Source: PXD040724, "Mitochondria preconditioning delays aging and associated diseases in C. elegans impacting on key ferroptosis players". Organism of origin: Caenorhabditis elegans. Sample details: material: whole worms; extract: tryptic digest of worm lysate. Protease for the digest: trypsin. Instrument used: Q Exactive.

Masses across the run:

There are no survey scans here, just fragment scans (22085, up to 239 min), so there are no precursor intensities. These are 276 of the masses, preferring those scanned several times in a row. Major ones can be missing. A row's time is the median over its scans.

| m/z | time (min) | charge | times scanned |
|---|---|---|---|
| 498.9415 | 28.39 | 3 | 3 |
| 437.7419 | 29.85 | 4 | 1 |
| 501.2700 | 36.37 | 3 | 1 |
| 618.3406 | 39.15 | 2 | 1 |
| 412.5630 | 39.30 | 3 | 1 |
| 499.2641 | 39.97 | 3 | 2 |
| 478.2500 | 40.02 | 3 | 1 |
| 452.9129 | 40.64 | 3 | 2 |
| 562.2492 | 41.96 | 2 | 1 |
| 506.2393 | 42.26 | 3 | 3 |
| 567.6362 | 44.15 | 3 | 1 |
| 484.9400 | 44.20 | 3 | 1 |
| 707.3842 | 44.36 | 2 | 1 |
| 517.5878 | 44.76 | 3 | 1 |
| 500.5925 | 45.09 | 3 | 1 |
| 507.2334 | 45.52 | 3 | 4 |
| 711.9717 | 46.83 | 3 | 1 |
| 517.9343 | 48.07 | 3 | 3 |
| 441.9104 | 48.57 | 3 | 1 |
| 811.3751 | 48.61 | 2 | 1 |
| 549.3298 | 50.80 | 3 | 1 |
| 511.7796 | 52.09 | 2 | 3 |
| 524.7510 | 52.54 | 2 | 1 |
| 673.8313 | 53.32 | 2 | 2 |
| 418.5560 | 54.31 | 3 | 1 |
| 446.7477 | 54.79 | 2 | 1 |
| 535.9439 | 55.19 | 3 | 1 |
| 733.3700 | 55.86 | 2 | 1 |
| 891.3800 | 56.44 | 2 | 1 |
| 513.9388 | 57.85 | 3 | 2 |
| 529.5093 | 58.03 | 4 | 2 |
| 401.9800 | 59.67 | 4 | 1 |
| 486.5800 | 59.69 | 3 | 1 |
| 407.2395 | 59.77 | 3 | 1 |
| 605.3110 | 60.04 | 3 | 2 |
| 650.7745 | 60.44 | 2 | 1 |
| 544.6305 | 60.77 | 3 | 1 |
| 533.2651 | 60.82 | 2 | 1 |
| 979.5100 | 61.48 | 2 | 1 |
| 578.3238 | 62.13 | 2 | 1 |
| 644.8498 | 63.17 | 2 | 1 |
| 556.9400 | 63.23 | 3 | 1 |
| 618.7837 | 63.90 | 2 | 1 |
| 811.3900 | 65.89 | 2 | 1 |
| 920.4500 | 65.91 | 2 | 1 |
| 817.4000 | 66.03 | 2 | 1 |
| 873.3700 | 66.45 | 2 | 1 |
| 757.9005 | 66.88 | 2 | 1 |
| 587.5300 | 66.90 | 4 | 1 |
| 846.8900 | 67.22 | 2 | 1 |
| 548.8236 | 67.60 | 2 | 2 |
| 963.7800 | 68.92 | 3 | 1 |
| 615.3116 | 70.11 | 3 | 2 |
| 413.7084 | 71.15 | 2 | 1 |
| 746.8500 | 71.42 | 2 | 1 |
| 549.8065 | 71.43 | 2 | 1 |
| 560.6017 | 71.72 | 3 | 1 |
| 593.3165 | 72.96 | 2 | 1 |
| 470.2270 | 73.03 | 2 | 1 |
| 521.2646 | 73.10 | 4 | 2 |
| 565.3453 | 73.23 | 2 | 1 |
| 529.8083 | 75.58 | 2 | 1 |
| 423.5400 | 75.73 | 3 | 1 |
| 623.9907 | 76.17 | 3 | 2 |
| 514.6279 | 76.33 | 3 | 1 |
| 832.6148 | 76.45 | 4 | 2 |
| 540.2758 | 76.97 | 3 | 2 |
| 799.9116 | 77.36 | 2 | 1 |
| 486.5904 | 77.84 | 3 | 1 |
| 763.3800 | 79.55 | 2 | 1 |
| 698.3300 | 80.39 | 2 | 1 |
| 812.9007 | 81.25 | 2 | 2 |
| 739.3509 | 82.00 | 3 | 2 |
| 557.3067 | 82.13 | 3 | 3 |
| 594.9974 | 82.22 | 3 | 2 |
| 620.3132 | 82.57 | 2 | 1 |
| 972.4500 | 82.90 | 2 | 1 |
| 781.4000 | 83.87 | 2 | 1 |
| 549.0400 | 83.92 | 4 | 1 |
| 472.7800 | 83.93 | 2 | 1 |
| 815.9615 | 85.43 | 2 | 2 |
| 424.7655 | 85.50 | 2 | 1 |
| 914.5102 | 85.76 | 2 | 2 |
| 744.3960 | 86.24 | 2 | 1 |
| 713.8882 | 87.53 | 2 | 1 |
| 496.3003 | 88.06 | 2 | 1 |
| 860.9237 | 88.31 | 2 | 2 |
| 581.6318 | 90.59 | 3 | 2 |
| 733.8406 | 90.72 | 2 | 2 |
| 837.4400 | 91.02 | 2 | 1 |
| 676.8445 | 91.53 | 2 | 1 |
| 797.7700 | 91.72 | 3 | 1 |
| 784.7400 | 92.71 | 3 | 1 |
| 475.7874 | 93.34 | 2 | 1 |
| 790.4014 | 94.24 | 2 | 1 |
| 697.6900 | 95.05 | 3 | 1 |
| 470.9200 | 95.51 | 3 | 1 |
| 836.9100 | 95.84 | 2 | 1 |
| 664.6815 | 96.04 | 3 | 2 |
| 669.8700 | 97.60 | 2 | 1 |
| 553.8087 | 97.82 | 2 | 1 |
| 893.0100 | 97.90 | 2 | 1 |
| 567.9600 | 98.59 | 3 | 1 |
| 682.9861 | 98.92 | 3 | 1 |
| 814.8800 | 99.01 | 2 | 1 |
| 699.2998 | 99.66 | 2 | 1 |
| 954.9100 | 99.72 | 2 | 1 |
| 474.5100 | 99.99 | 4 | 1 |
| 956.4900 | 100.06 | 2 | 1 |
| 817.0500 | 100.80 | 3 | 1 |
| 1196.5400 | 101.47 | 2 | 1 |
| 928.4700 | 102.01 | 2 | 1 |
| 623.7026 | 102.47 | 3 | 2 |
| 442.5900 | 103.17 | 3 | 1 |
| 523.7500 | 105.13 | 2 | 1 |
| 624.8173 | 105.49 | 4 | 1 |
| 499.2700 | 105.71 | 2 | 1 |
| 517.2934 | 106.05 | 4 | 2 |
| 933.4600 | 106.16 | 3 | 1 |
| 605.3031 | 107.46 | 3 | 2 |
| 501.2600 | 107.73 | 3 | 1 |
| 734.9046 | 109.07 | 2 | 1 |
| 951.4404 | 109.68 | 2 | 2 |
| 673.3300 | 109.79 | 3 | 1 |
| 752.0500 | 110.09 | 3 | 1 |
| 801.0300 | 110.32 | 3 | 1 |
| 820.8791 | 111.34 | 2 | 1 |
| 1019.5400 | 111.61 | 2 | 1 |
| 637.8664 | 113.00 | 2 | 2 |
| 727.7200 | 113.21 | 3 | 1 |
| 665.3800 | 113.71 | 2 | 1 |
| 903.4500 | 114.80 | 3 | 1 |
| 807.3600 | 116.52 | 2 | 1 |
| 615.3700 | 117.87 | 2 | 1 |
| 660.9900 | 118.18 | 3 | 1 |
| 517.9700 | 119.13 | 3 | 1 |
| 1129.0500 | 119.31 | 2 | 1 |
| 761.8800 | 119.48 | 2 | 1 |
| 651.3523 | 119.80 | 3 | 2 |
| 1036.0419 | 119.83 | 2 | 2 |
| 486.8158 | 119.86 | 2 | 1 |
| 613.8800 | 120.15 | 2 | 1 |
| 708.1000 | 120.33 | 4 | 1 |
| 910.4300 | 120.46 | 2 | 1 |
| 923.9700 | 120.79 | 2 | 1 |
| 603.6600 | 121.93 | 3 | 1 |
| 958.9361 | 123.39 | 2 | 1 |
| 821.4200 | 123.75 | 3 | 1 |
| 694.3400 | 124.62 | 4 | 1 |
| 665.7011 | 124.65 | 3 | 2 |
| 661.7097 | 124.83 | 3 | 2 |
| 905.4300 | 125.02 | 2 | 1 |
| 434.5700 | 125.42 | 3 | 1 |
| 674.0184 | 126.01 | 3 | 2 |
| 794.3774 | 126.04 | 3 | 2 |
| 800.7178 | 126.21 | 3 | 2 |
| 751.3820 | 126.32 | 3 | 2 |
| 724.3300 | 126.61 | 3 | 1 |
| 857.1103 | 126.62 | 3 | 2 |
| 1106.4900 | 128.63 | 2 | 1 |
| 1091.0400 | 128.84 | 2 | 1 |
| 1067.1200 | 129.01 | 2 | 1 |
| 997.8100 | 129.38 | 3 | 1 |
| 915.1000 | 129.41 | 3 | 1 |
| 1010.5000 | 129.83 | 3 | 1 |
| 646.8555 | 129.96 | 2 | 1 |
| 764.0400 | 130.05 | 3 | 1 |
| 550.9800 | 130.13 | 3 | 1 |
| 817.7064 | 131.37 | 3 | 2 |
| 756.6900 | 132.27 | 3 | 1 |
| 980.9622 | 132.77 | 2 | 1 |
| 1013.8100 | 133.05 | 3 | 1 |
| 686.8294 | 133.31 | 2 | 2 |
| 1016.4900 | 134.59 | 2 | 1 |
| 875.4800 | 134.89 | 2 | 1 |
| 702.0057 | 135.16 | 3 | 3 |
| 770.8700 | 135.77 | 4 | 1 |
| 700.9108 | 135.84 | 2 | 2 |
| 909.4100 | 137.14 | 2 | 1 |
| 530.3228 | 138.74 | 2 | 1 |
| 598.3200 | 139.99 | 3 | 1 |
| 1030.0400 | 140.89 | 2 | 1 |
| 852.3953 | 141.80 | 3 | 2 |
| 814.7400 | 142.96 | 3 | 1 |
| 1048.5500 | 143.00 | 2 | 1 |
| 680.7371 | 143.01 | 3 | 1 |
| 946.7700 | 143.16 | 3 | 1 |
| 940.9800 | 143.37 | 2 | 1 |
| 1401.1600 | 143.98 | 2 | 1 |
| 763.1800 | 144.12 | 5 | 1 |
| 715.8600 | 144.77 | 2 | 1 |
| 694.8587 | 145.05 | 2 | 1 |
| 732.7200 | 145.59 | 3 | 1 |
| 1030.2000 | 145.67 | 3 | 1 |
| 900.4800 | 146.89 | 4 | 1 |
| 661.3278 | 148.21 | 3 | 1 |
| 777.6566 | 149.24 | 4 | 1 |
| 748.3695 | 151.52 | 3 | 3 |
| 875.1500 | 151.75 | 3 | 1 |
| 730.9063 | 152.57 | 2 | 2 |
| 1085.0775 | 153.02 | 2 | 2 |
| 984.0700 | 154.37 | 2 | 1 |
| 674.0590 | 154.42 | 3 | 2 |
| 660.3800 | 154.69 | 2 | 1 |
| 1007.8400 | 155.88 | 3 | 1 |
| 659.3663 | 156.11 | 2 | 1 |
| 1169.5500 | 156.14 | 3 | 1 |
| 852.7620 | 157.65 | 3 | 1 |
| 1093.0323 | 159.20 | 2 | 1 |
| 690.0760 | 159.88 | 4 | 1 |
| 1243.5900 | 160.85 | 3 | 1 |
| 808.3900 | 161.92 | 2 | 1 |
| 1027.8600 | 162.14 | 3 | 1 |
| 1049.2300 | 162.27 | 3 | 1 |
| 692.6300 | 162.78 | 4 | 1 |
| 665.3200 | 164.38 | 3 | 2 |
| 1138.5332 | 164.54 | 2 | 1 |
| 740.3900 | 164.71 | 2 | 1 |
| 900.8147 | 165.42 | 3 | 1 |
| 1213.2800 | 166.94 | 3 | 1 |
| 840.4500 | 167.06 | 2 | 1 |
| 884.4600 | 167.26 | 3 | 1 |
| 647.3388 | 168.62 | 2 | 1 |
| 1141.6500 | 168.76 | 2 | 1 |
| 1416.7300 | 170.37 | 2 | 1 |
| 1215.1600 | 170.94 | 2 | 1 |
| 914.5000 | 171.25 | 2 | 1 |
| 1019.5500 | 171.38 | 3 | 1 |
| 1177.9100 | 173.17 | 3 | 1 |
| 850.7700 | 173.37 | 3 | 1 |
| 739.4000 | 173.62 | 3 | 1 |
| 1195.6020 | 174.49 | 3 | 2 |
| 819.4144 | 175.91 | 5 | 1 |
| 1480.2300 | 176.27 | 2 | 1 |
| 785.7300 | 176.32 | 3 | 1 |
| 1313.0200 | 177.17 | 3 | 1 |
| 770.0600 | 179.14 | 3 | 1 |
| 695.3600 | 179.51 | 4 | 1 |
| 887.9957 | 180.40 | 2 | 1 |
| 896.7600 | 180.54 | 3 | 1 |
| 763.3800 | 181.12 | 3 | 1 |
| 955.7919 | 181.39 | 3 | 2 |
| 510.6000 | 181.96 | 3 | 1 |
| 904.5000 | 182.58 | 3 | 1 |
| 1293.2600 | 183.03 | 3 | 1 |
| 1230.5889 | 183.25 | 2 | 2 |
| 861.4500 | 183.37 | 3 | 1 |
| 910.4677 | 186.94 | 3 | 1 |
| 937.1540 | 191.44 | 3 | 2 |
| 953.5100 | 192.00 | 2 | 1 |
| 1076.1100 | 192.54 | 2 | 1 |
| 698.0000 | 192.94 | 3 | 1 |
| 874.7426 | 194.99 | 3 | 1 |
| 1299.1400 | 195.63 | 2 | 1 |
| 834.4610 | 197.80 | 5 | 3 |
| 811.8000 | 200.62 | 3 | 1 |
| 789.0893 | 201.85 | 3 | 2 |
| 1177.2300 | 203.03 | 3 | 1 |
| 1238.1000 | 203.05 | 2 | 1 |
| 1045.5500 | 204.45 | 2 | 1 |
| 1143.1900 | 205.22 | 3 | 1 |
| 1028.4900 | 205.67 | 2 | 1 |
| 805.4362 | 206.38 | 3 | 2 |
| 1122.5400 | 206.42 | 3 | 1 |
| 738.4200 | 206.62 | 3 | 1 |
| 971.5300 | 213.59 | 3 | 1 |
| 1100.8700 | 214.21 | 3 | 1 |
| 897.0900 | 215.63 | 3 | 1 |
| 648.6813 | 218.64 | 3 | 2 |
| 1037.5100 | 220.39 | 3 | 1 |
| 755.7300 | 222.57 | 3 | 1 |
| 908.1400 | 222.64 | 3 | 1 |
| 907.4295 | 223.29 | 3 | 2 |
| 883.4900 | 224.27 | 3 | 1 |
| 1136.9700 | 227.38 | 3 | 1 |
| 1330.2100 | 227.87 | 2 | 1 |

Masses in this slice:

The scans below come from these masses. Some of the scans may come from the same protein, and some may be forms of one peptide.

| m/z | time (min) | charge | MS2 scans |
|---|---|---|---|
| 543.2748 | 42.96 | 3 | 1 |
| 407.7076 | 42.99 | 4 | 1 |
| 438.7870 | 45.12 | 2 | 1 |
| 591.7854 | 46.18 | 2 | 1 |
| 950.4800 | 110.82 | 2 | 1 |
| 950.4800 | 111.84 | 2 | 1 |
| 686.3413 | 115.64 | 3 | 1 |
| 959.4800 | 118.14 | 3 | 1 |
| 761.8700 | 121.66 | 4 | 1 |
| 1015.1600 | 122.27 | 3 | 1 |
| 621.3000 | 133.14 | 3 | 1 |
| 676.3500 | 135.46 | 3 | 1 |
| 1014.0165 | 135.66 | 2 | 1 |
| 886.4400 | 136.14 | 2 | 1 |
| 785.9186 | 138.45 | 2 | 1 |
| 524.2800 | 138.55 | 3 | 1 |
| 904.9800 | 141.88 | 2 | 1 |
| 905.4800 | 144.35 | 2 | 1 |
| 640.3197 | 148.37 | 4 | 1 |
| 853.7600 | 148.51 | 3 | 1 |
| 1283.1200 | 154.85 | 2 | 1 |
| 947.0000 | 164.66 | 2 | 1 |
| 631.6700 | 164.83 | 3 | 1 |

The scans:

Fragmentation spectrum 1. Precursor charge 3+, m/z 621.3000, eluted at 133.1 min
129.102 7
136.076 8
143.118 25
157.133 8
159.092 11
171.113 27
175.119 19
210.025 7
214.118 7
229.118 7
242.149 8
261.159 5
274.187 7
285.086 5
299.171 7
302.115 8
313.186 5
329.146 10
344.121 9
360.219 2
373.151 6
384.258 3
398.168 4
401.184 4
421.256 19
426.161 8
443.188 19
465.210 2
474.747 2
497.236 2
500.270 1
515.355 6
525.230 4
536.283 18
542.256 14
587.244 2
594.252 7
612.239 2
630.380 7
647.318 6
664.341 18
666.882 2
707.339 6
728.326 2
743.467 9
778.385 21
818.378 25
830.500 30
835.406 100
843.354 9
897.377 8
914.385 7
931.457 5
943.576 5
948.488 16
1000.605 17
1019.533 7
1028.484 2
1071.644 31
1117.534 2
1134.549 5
Shortlist:
* VNNDVWDALGNQDFVR (98%)
From: Phosphoenolpyruvate carboxykinase [GTP] (pck-2, O02286)
Fragment assignments:
- W immonium, 159.092
- y1, 175.119
- b2, 214.118
- y2, 274.187
- internal WD, 302.115
- internal NDV, 329.146
- internal NND, 344.121
- internal WDA, 373.151
- internal DVW, 401.184
- y3, 421.256
- b4-NH3, 426.161
- b4, 443.188
- y8++, 474.747
- b5-NH3, 525.230
- y4, 536.283
- b5, 542.256
- y5-NH3, 647.318
- y5, 664.341
- y6, 778.385
- y7-NH3, 818.378
- y7, 835.406
- b7, 843.354
- b8-NH3, 897.377
- y8-NH3, 931.457
- y8, 948.488
- y9, 1019.533
- y10-NH3, 1117.534
- y10, 1134.549
Further peaks fit a co-eluting peptide: AVAGLSLDAILAK/2 at m/z 621.38, with b2 171.113, b3 242.149, b4 299.171, y5 515.355, y6 630.380, y7 743.467, y8 830.500, y9 943.576, y10 1000.605, y11 1071.644

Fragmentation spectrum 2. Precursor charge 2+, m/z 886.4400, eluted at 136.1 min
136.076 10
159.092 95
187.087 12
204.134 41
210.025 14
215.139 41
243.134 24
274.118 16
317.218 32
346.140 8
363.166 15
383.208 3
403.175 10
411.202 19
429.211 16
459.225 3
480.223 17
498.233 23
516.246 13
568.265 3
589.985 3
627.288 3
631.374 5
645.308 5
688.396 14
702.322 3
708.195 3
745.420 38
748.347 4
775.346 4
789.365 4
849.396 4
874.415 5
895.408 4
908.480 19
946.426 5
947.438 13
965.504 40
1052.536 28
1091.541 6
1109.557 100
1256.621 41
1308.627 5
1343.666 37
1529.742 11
Shortlist:
* EIWSFGSGYGGNSLLGK (50%)
* EIWSFGSGYGGNSILGK (50%)
The I/L forms fit the peaks equally well.
From: Phosphoenolpyruvate carboxykinase [GTP] (pck-2, O02286)
Fragment assignments (best match):
- Y immonium, 136.076
- W immonium, 159.092
- y2, 204.134
- a2, 215.139
- b2, 243.134
- internal WS, 274.118
- y3, 317.218
- b3-H2O, 411.202
- b3, 429.211
- b4-H2O, 498.233
- b4, 516.246
- y6, 631.374
- b5-H2O, 645.308
- y7, 688.396
- b6-H2O, 702.322
- y8, 745.420
- b7-H2O, 789.365
- y9, 908.480
- y10, 965.504
- y11, 1052.536
- y12-H2O, 1091.541
- y12, 1109.557
- y13, 1256.621
- y14, 1343.666
- y15, 1529.742

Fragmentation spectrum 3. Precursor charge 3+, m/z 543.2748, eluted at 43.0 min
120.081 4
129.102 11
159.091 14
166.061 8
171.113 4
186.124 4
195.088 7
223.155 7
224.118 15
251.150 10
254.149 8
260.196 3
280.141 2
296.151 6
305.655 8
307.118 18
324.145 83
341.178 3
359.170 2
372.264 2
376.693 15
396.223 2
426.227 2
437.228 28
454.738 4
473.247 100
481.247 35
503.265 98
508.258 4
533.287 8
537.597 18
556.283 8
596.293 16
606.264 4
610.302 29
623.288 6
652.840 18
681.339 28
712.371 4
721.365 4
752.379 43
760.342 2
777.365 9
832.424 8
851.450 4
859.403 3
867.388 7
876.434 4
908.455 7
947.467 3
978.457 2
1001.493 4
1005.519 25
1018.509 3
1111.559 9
Shortlist:
* WHIGEPGVAAHPNSR (99%)
From: Phosphoenolpyruvate carboxykinase [GTP] (pck-2, O02286)
Fragment assignments:
- W immonium, 159.091
- internal IG, 171.113
- internal HI-CO, 223.155
- internal HI, 251.150
- internal PGV, 254.149
- internal AAH, 280.141
- a2, 296.151
- y5++, 305.655
- b2, 324.145
- y6++, 341.178
- y3-NH3, 359.170
- y7++, 376.693
- internal PGVAA, 396.223
- y8++, 426.227
- b3, 437.228
- y9++, 454.738
- y4, 473.247
- y14+++, 481.247
- y10++, 503.265
- prec-NH3+++, 537.597
- y12++, 596.293
- y5, 610.302
- b5, 623.288
- y13++, 652.840
- y6, 681.339
- y14-H2O++, 712.371
- y14++, 721.365
- y7, 752.379
- b7, 777.365
- y8, 851.450
- b8, 876.434
- y9, 908.455
- b9, 947.467
- y10, 1005.519
- b10, 1018.509

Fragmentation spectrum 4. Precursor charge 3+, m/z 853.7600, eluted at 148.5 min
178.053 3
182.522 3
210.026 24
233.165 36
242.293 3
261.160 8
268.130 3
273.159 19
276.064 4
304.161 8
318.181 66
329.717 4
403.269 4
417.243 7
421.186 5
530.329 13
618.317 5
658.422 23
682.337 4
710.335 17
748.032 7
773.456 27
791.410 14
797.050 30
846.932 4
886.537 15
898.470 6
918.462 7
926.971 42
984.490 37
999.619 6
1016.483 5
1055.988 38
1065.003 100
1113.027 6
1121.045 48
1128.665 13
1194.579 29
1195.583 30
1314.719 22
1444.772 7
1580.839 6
Shortlist:
* GIFIC[+57.0215]DGSQHEADELIDKLIER picked at isotope +1 (99%)
From: Phosphoenolpyruvate carboxykinase [GTP] (pck-2, O02286)
Fragment assignments:
- internal IF-CO, 233.165
- internal IF, 261.160
- internal C[+57.0215]D, 276.064
- y2, 304.161
- b3, 318.181
- y5++, 329.717
- y3, 417.243
- y4, 530.329
- y5, 658.422
- y6, 773.456
- y7, 886.537
- y15++, 898.470
- y16-NH3++, 918.462
- y16++, 926.971
- y17++, 984.490
- y8, 999.619
- y18-NH3++, 1055.988
- y19++, 1121.045
- y9, 1128.665
- y20++, 1194.579
- y11, 1314.719
- y13, 1580.839

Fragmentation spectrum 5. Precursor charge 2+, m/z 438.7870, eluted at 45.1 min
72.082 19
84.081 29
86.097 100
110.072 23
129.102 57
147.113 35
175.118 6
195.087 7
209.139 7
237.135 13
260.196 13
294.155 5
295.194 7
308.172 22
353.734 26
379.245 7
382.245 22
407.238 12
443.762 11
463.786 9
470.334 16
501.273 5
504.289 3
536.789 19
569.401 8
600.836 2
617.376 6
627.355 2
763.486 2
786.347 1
Shortlist:
* LGHVPILK (99%)
From: Phosphoenolpyruvate carboxykinase [GTP] (pck-2, O02286)
Fragment assignments:
- V immonium, 72.082
- K-NH3 immonium, 84.081
- L/I immonium, 86.097
- H immonium, 110.072
- y1-H2O, 129.102
- y1, 147.113
- internal GH, 195.087
- internal HV-CO, 209.139
- internal HV, 237.135
- y2, 260.196
- internal GHV, 294.155
- b3, 308.172
- y6++, 353.734
- a4, 379.245
- y7++, 382.245
- b4, 407.238
- y4, 470.334
- b5, 504.289
- y5, 569.401
- b6, 617.376
- y7, 763.486

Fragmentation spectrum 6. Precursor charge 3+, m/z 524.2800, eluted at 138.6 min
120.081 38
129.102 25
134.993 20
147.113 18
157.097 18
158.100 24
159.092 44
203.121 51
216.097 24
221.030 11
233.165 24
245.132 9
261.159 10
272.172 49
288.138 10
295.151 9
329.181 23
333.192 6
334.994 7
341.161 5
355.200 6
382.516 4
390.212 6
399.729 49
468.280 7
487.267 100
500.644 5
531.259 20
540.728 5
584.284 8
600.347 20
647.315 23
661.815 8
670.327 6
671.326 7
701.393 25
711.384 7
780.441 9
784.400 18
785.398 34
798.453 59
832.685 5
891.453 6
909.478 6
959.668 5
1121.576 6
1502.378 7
Shortlist:
* TNLAMLEPTLPGWK (99%)
From: Phosphoenolpyruvate carboxykinase [GTP] (pck-2, O02286)
Fragment assignments:
- y1-H2O, 129.102
- y1, 147.113
- W immonium, 159.092
- b2, 216.097
- internal ML, 245.132
- b3, 329.181
- y2, 333.192
- internal PGW, 341.161
- y3, 390.212
- y7++, 399.729
- y4, 487.267
- b5, 531.259
- y5, 600.347
- y6, 701.393
- y7-H2O, 780.441
- y7, 798.453
- y8-H2O, 909.478

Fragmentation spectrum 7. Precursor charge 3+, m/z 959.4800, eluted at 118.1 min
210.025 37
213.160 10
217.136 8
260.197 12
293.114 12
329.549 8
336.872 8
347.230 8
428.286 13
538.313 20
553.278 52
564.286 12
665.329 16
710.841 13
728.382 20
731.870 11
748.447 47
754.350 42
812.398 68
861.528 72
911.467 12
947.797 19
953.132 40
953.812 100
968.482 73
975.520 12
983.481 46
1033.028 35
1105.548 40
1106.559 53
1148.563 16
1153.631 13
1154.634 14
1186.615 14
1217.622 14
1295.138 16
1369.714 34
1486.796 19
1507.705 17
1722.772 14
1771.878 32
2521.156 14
Shortlist:
* RPQGVPLIYETN[+0.9840]SWEHGVFTGSC[+57.0215]LK (90%)
From: Phosphoenolpyruvate carboxykinase [GTP] (pck-2, O02286)
Fragment assignments:
- y2, 260.197
- internal YE, 293.114
- b5, 538.313
- y10++, 553.278
- y5, 564.286
- y6, 665.329
- y12++, 710.841
- b7, 748.447
- y13++, 754.350
- y7, 812.398
- b8, 861.528
- y8, 911.467
- prec-NH3+++, 953.812
- y9, 968.482
- b17++, 983.481
- b18++, 1033.028
- y10, 1105.548
- b19++, 1106.559
- b20-NH3++, 1148.563
- b10, 1153.631
- b10 isotope, 1154.634
- b12, 1369.714
- y13, 1507.705
- b15, 1771.878

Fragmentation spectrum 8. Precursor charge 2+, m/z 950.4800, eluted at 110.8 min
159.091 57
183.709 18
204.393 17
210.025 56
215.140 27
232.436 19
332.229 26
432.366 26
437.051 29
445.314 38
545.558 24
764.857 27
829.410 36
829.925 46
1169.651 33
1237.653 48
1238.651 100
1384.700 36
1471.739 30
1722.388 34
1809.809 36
Shortlist:
* EIWSFGSGYGGNSLLGKK (45%)
* EIWSFGSGYGGNSILGKK (45%)
The I/L forms fit the peaks equally well.
From: Phosphoenolpyruvate carboxykinase [GTP] (pck-2, O02286)
Fragment assignments (best match):
- W immonium, 159.091
- a2, 215.140
- y3, 332.229
- y4, 445.314
- y16++, 829.410
- y13, 1237.653
- y14, 1384.700
- y15, 1471.739

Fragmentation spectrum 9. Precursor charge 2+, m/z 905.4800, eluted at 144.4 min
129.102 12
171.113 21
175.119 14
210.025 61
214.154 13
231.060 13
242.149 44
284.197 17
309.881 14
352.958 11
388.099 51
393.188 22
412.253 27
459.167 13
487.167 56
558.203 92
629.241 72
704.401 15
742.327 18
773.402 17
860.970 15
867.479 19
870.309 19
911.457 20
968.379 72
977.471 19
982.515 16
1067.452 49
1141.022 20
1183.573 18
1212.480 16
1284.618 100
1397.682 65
Shortlist:
* IGIQLTDSNYVVLSMR picked at isotope +1 (99%)
From: Phosphoenolpyruvate carboxykinase [GTP] (pck-2, O02286)
Fragment assignments:
- b2, 171.113
- y1, 175.119
- b3, 284.197
- y3, 393.188
- b4, 412.253
- y6, 704.401
- y7, 867.479
- y10, 1183.573
- y11, 1284.618
- y12, 1397.682

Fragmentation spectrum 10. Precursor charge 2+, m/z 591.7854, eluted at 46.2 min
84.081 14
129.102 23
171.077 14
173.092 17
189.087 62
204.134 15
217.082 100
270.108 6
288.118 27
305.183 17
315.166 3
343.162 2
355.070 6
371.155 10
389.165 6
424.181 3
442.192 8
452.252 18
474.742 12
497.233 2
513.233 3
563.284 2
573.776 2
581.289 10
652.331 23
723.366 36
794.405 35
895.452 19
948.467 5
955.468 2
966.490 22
Shortlist:
* SEATAAAEFTGK (99%)
From: Phosphoenolpyruvate carboxykinase [GTP] (pck-2, O02286)
Fragment assignments:
- K-NH3 immonium, 84.081
- y1-H2O, 129.102
- internal AT, 173.092
- a2, 189.087
- y2, 204.134
- b2, 217.082
- b3-H2O, 270.108
- b3, 288.118
- y3, 305.183
- internal ATAA, 315.166
- internal AAAE, 343.162
- b4-H2O, 371.155
- b4, 389.165
- b5-H2O, 442.192
- y4, 452.252
- y10-H2O++, 474.742
- b6-H2O, 513.233
- y5-H2O, 563.284
- y5, 581.289
- y6, 652.331
- y7, 723.366
- y8, 794.405
- y9, 895.452
- y10, 966.490

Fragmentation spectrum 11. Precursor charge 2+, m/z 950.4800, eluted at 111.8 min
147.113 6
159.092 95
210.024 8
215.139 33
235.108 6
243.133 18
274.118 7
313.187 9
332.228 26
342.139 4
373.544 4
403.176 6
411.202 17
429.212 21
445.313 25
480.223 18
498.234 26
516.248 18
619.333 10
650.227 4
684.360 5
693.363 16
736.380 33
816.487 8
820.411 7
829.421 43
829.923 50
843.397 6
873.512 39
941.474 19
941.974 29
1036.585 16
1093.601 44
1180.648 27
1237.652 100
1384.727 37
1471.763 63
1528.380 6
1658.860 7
Shortlist:
* EIWSFGSGYGGNSLLGKK (50%)
* EIWSFGSGYGGNSILGKK (50%)
The I/L forms fit the peaks equally well.
From: Phosphoenolpyruvate carboxykinase [GTP] (pck-2, O02286)
Fragment assignments (best match):
- y1, 147.113
- W immonium, 159.092
- a2, 215.139
- internal SF, 235.108
- b2, 243.133
- internal WS, 274.118
- y3, 332.228
- b3-H2O, 411.202
- b3, 429.212
- y4, 445.313
- b4-H2O, 498.234
- b4, 516.248
- y13++, 619.333
- y14-NH3++, 684.360
- y15++, 736.380
- y8, 816.487
- y16-H2O++, 820.411
- y16++, 829.421
- y16++ isotope, 829.923
- y9, 873.512
- prec-H2O++, 941.474
- prec-NH3++, 941.974
- y10, 1036.585
- y11, 1093.601
- y12, 1180.648
- y13, 1237.652
- y14, 1384.727
- y15, 1471.763

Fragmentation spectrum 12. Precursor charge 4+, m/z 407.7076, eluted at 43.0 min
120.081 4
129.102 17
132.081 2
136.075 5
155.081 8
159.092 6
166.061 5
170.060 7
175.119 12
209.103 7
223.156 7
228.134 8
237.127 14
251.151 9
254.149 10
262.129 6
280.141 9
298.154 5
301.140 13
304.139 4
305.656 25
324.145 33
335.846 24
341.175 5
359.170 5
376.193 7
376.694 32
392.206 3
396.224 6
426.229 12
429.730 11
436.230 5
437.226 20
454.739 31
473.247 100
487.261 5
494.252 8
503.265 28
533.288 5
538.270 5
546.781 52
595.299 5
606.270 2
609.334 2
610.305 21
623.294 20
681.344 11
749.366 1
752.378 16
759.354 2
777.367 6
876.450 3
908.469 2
Same neutral mass as scan 3, at another charge and at about the same time. The peaks in common include that scan's y6, y6++, y7, y7++, y8++, y9, y9++ and y10++.
Shortlist:
* WHIGEPGVAAHPNSR (99%)
From: Phosphoenolpyruvate carboxykinase [GTP] (pck-2, O02286)
Fragment assignments:
- internal PG, 155.081
- W immonium, 159.092
- y1, 175.119
- internal AH, 209.103
- internal HI-CO, 223.156
- internal GVA, 228.134
- y4++, 237.127
- internal HI, 251.151
- internal PGV, 254.149
- internal AAH, 280.141
- y5++, 305.656
- b2, 324.145
- y10+++, 335.846
- y6++, 341.175
- y3-NH3, 359.170
- y3, 376.193
- y7++, 376.694
- internal PGVAA, 396.224
- y8++, 426.229
- b3, 437.226
- y9++, 454.739
- y4, 473.247
- b4, 494.252
- y10++, 503.265
- a5, 595.299
- y5, 610.305
- b5, 623.294
- y6, 681.344
- y7, 752.378
- b7-H2O, 759.354
- b7, 777.367
- y9, 908.469

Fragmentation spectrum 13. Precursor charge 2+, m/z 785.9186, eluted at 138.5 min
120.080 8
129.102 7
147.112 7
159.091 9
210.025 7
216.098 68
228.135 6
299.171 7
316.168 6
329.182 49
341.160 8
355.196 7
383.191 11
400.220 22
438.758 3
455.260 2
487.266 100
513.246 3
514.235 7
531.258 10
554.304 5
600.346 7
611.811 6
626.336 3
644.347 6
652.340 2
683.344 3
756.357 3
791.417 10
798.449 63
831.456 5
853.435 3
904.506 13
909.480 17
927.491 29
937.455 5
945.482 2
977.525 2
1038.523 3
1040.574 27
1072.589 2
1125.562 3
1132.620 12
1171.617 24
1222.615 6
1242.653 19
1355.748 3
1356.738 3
The same neutral mass as scan 6, at another charge and at about the same time. Shared peaks include that scan's b2, b3, b5, y1, y4, y5 and y7.
Shortlist:
* TNLAMLEPTLPGWK (99%)
From: Phosphoenolpyruvate carboxykinase [GTP] (pck-2, O02286)
Fragment assignments:
- y1-H2O, 129.102
- y1, 147.112
- W immonium, 159.091
- b2, 216.098
- internal NL, 228.135
- internal NLA, 299.171
- y2-NH3, 316.168
- b3, 329.182
- internal PGW, 341.160
- b4-NH3, 383.191
- b4, 400.220
- y4, 487.266
- b5-H2O, 513.246
- b5-NH3, 514.235
- b5, 531.258
- y5, 600.346
- b6-H2O, 626.336
- b6, 644.347
- internal PTLPGW, 652.340
- b7-NH3, 756.357
- y7, 798.449
- y8-H2O, 909.480
- y8, 927.491
- y9, 1040.574
- y10, 1171.617
- y11, 1242.653
- y12, 1355.748

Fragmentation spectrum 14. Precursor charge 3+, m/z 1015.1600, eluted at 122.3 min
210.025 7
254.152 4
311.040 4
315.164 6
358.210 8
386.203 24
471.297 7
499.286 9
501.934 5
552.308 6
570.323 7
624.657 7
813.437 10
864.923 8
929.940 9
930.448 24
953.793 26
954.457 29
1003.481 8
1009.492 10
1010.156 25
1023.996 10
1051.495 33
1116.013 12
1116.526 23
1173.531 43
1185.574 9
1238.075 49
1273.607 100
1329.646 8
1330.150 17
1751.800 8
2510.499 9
Shortlist:
* IASNIAKDEGWMAEHMLIMGVTRPC[+57.0215]GR (90%)
From: Phosphoenolpyruvate carboxykinase [GTP] (pck-2, O02286)
Fragment assignments:
- b3-H2O, 254.152
- internal SNI, 315.164
- a4, 358.210
- b4, 386.203
- b5, 499.286
- b6-H2O, 552.308
- b6, 570.323
- b8, 813.437
- y16++, 929.940
- prec-NH3+++, 1009.492
- y18++, 1051.495
- y19++, 1116.013
- y20++, 1173.531
- b11, 1185.574
- y23++, 1329.646
- y23++ isotope, 1330.150

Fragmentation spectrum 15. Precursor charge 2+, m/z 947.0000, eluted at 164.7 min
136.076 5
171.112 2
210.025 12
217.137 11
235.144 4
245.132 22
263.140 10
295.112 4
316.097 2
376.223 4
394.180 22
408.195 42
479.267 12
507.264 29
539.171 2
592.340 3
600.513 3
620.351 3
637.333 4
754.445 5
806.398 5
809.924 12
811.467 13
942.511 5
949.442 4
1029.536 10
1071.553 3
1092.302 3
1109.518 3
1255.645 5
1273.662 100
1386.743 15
Shortlist:
* IMYVIPFSMGPVGGPLSK (90%)
From: Phosphoenolpyruvate carboxykinase [GTP] (pck-2, O02286)
Fragment assignments:
- Y immonium, 136.076
- a2, 217.137
- internal YV-CO, 235.144
- b2, 245.132
- internal YV, 263.140
- internal MY, 295.112
- internal YVI, 376.223
- internal MYV, 394.180
- b3, 408.195
- a4, 479.267
- b4, 507.264
- b5, 620.351
- y13++, 637.333
- y8, 754.445
- y9, 811.467
- y10, 942.511
- y11, 1029.536
- y13-H2O, 1255.645
- y13, 1273.662
- y14, 1386.743

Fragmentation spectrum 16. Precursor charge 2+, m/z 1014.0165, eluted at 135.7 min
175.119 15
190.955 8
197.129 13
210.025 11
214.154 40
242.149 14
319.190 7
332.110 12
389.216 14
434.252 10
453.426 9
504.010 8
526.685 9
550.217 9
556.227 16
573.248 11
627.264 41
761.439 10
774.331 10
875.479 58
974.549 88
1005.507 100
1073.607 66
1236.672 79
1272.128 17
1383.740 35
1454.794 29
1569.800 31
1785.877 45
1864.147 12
Shortlist:
* QISEDAFYVVNEVVMKR (99%)
From: Phosphoenolpyruvate carboxykinase [GTP] (pck-2, O02286)
Fragment assignments:
- y1, 175.119
- a2, 214.154
- b2, 242.149
- internal SED, 332.110
- y3, 434.252
- b5-NH3, 556.227
- b5, 573.248
- b6-NH3, 627.264
- y6, 761.439
- b7-NH3, 774.331
- y7, 875.479
- y8, 974.549
- prec-NH3++, 1005.507
- y9, 1073.607
- y10, 1236.672
- y11, 1383.740
- y12, 1454.794
- y13, 1569.800
- y15, 1785.877

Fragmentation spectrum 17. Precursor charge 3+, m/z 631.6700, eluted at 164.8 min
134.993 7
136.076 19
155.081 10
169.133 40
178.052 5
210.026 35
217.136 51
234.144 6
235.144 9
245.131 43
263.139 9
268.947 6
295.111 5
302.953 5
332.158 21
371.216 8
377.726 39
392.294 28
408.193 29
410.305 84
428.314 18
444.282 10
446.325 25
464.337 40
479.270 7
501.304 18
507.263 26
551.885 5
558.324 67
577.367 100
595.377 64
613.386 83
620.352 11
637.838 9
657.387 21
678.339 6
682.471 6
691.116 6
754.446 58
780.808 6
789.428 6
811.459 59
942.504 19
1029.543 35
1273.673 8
The same neutral mass as scan 15, at another charge and at about the same time. The peaks in common include that scan's b3, b4, b5, y8, y9, y10, y11 and y13.
Shortlist:
* IMYVIPFSMGPVGGPLSK (99%)
From: Phosphoenolpyruvate carboxykinase [GTP] (pck-2, O02286)
Fragment assignments:
- Y immonium, 136.076
- internal GP, 155.081
- a2, 217.136
- y2, 234.144
- internal YV-CO, 235.144
- b2, 245.131
- internal YV, 263.139
- internal MY, 295.111
- internal PFS, 332.158
- y8++, 377.726
- b3, 408.193
- y4, 444.282
- a4, 479.270
- y5, 501.304
- b4, 507.263
- y6, 558.324
- b5, 620.352
- y7, 657.387
- y8, 754.446
- y9, 811.459
- y10, 942.504
- y11, 1029.543
- y13, 1273.673

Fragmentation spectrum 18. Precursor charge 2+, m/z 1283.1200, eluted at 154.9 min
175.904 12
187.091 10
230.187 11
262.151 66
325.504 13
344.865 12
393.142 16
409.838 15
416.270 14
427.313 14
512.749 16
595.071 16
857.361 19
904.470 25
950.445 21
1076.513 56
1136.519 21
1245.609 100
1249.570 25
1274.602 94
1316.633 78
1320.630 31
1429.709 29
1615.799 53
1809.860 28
Shortlist:
* EGVEPIMGHWLAPEDLATELDSR (90%)
From: Phosphoenolpyruvate carboxykinase [GTP] (pck-2, O02286)
Fragment assignments:
- y2, 262.151
- y8, 904.470
- b9, 950.445
- b10, 1136.519
- y11, 1245.609
- prec-NH3++, 1274.602
- y12, 1316.633
- b12, 1320.630
- y13, 1429.709
- y14, 1615.799
- y16, 1809.860

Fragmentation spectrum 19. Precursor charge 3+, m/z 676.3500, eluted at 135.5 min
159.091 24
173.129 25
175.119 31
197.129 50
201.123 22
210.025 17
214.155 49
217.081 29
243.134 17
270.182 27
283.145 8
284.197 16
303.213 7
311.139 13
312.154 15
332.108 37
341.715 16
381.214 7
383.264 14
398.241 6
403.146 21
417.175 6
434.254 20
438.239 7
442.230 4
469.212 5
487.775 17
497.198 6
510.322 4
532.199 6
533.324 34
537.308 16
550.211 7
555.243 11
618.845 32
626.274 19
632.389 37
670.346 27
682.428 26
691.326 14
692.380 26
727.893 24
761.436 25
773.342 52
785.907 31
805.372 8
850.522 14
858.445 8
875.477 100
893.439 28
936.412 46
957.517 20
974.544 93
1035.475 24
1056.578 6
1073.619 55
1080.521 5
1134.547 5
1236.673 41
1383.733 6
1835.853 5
The same neutral mass as scan 16, at another charge and at about the same time. Shared peaks include that scan's y1, y3, y6, y7, y8, y9, y10 and y11.
Shortlist:
* QISEDAFYVVNEVVMKR (99%)
From: Phosphoenolpyruvate carboxykinase [GTP] (pck-2, O02286)
Fragment assignments:
- internal IS-CO, 173.129
- y1, 175.119
- internal IS, 201.123
- a2, 214.155
- internal SE, 217.081
- internal FY-CO, 283.145
- y2, 303.213
- internal FY, 311.139
- b3-NH3, 312.154
- internal SED, 332.108
- y6++, 381.214
- internal SEDA, 403.146
- y3, 434.254
- y7++, 438.239
- internal VVNE, 442.230
- y8++, 487.775
- y4, 533.324
- y9++, 537.308
- b5-H2O, 555.243
- y10++, 618.845
- b6-H2O, 626.274
- y5, 632.389
- prec-H2O+++, 670.346
- y11++, 692.380
- y12++, 727.893
- y6, 761.436
- b7-H2O, 773.342
- y7-NH3, 858.445
- y7, 875.477
- y15++, 893.439
- b8-H2O, 936.412
- y8-NH3, 957.517
- y8, 974.544
- b9-H2O, 1035.475
- y9-NH3, 1056.578
- y9, 1073.619
- b10-H2O, 1134.547
- y10, 1236.673
- y11, 1383.733
- b16-NH3, 1835.853

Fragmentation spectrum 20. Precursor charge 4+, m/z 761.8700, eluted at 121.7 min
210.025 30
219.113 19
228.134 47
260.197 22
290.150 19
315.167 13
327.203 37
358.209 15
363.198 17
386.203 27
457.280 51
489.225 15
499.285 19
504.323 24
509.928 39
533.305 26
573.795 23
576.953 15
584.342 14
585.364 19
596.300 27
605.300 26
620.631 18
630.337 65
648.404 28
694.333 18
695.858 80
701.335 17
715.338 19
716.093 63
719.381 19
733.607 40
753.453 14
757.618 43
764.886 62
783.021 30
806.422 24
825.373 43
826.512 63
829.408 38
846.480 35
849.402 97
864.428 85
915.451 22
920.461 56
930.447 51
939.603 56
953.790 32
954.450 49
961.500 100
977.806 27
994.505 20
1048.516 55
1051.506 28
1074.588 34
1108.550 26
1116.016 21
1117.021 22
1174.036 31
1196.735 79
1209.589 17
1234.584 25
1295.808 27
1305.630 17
Shortlist:
* IASNIAKDEGWMAEHMLIMGVTRPC[+57.0215]GR picked at isotope +1 (85%)
From: Phosphoenolpyruvate carboxykinase [GTP] (pck-2, O02286)
Fragment assignments:
- internal SNI, 315.167
- a4, 358.209
- b4, 386.203
- y4, 489.225
- b5, 499.285
- y13+++, 509.928
- y10++, 573.795
- y11++, 630.337
- b13++, 694.333
- y12++, 695.858
- y18+++, 701.335
- y15++, 864.428
- y25+++, 953.790
- y18++, 1051.506
- y19++, 1116.016

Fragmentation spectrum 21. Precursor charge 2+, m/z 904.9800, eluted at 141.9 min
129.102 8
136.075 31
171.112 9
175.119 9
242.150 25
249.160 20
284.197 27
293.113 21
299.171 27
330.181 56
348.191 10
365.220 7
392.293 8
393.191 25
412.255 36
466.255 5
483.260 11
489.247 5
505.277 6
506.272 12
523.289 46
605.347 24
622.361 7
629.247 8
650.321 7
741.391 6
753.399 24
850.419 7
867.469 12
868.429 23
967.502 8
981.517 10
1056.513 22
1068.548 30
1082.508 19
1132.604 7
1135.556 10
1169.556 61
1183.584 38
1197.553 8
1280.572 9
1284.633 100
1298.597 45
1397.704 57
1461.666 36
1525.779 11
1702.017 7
Shortlist:
* IGIQLTDSNYVVLSMR (99%)
From: Phosphoenolpyruvate carboxykinase [GTP] (pck-2, O02286)
Fragment assignments:
- Y immonium, 136.075
- b2, 171.112
- y1, 175.119
- internal IQ, 242.150
- b3, 284.197
- internal GIQ, 299.171
- y3, 393.191
- b4, 412.255
- y4-NH3, 489.247
- y4, 506.272
- y5, 605.347
- y7, 867.469
- y8, 981.517
- y9, 1068.548
- y10, 1183.584
- y11, 1284.633
- y12, 1397.704
- y13, 1525.779
Further peaks fit a co-eluting peptide: FSLYESDVDMVGTAFK/2 at m/z 904.93, with b3 348.191, y3 365.220, y5 523.289, y7 753.399, y11 1169.556, y12 1298.597

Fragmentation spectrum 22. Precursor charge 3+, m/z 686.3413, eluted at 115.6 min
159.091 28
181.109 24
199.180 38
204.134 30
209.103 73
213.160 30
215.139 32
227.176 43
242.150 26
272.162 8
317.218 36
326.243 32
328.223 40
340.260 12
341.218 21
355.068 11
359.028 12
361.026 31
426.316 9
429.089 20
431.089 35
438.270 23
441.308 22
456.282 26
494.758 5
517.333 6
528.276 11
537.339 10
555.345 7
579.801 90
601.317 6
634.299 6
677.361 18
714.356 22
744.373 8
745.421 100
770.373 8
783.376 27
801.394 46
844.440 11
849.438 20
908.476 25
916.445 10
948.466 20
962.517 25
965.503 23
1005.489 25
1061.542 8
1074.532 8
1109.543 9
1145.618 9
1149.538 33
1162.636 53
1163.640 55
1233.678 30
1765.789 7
Shortlist:
* EREIWSFGSGYGGNSILGK (50%)
* EREIWSFGSGYGGNSLLGK (50%)
The I/L forms fit the peaks equally well.
From: Phosphoenolpyruvate carboxykinase [GTP] (pck-2, O02286)
Fragment assignments (best match):
- W immonium, 159.091
- y2, 204.134
- y3, 317.218
- y5, 517.333
- b4, 528.276
- b5, 714.356
- y8, 745.421
- b6-H2O, 783.376
- b6, 801.394
- y9, 908.476
- b7, 948.466
- y10, 965.503
- b8, 1005.489
- y12, 1109.543
- b10, 1149.538

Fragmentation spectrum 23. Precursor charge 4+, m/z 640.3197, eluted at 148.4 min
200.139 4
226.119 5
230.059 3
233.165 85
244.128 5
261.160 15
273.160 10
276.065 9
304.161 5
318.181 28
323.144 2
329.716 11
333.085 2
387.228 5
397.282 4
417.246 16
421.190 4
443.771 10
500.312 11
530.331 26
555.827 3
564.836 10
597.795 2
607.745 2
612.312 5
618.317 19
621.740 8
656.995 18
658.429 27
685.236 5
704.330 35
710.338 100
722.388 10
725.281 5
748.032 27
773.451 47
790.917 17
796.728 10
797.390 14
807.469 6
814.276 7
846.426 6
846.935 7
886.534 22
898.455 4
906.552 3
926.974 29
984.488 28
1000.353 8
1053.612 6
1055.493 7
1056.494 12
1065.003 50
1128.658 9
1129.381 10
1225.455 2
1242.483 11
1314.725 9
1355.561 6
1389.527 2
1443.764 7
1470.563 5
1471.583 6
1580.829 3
Shortlist:
* GIFIC[+57.0215]DGSQHEADELIDKLIER (99%)
From: Phosphoenolpyruvate carboxykinase [GTP] (pck-2, O02286)
Fragment assignments:
- internal IF-CO, 233.165
- internal DK, 244.128
- internal IF, 261.160
- internal C[+57.0215]D, 276.065
- y2, 304.161
- b3, 318.181
- y5++, 329.716
- internal C[+57.0215]DG, 333.085
- y6++, 387.228
- y3, 417.246
- internal FIC[+57.0215], 421.190
- y7++, 443.771
- y8++, 500.312
- y4, 530.331
- y9-H2O++, 555.827
- y9++, 564.836
- y20++++, 597.795
- y16+++, 618.317
- y5, 658.429
- y12++, 722.388
- y6, 773.451
- y13++, 790.917
- y20+++, 796.728
- y14-NH3++, 846.426
- y14-NH3++ isotope, 846.935
- y7, 886.534
- y15++, 898.455
- y16++, 926.974
- y17++, 984.488
- y18-H2O++, 1055.493
- y9, 1128.658
- y11, 1314.725
- y12, 1443.764
- y13, 1580.829

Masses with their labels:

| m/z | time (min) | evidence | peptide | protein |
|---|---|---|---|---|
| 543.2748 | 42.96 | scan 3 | WHIGEPGVAAHPNSR | pck-2 |
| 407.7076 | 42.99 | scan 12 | WHIGEPGVAAHPNSR | pck-2 |
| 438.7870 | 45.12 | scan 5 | LGHVPILK | pck-2 |
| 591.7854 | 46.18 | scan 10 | SEATAAAEFTGK | pck-2 |
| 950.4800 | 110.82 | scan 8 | EIWSFGSGYGGNSLLGKK (I or L uncertain) | pck-2 |
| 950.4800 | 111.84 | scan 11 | EIWSFGSGYGGNSLLGKK (I or L uncertain) | pck-2 |
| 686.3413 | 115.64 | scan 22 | EREIWSFGSGYGGNSILGK (I or L uncertain) | pck-2 |
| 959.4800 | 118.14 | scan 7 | RPQGVPLIYETN[+0.9840]SWEHGVFTGSC[+57.0215]LK | pck-2 |
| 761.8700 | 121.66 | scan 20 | IASNIAKDEGWMAEHMLIMGVTRPC[+57.0215]GR picked at isotope +1 | pck-2 |
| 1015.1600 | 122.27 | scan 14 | IASNIAKDEGWMAEHMLIMGVTRPC[+57.0215]GR | pck-2 |
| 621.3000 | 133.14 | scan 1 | VNNDVWDALGNQDFVR | pck-2 |
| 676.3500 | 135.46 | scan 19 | QISEDAFYVVNEVVMKR | pck-2 |
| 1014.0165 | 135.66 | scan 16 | QISEDAFYVVNEVVMKR | pck-2 |
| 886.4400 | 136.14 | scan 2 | EIWSFGSGYGGNSLLGK (I or L uncertain) | pck-2 |
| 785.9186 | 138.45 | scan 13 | TNLAMLEPTLPGWK | pck-2 |
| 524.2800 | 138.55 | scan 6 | TNLAMLEPTLPGWK | pck-2 |
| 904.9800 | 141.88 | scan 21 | IGIQLTDSNYVVLSMR | pck-2 |
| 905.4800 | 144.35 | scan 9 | IGIQLTDSNYVVLSMR picked at isotope +1 | pck-2 |
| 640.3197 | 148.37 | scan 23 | GIFIC[+57.0215]DGSQHEADELIDKLIER | pck-2 |
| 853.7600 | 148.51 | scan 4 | GIFIC[+57.0215]DGSQHEADELIDKLIER picked at isotope +1 | pck-2 |
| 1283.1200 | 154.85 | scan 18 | EGVEPIMGHWLAPEDLATELDSR | pck-2 |
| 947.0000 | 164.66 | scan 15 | IMYVIPFSMGPVGGPLSK | pck-2 |
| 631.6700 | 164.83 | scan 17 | IMYVIPFSMGPVGGPLSK | pck-2 |

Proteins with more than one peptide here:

- Scans 1, 2, 3, 4, 5, 6, 7, 8, 9, 10, 11, 12, 13, 14, 15, 16, 17, 18, 19, 20, 21, 22 and 23: 15 peptides of Phosphoenolpyruvate carboxykinase [GTP] (pck-2, O02286). These scans cover residues 23-47, 72-93, 138-160, 169-202, 207-222, 256-275, 281-307, 322-335, 423-437 and 469-505 of its 654 residues.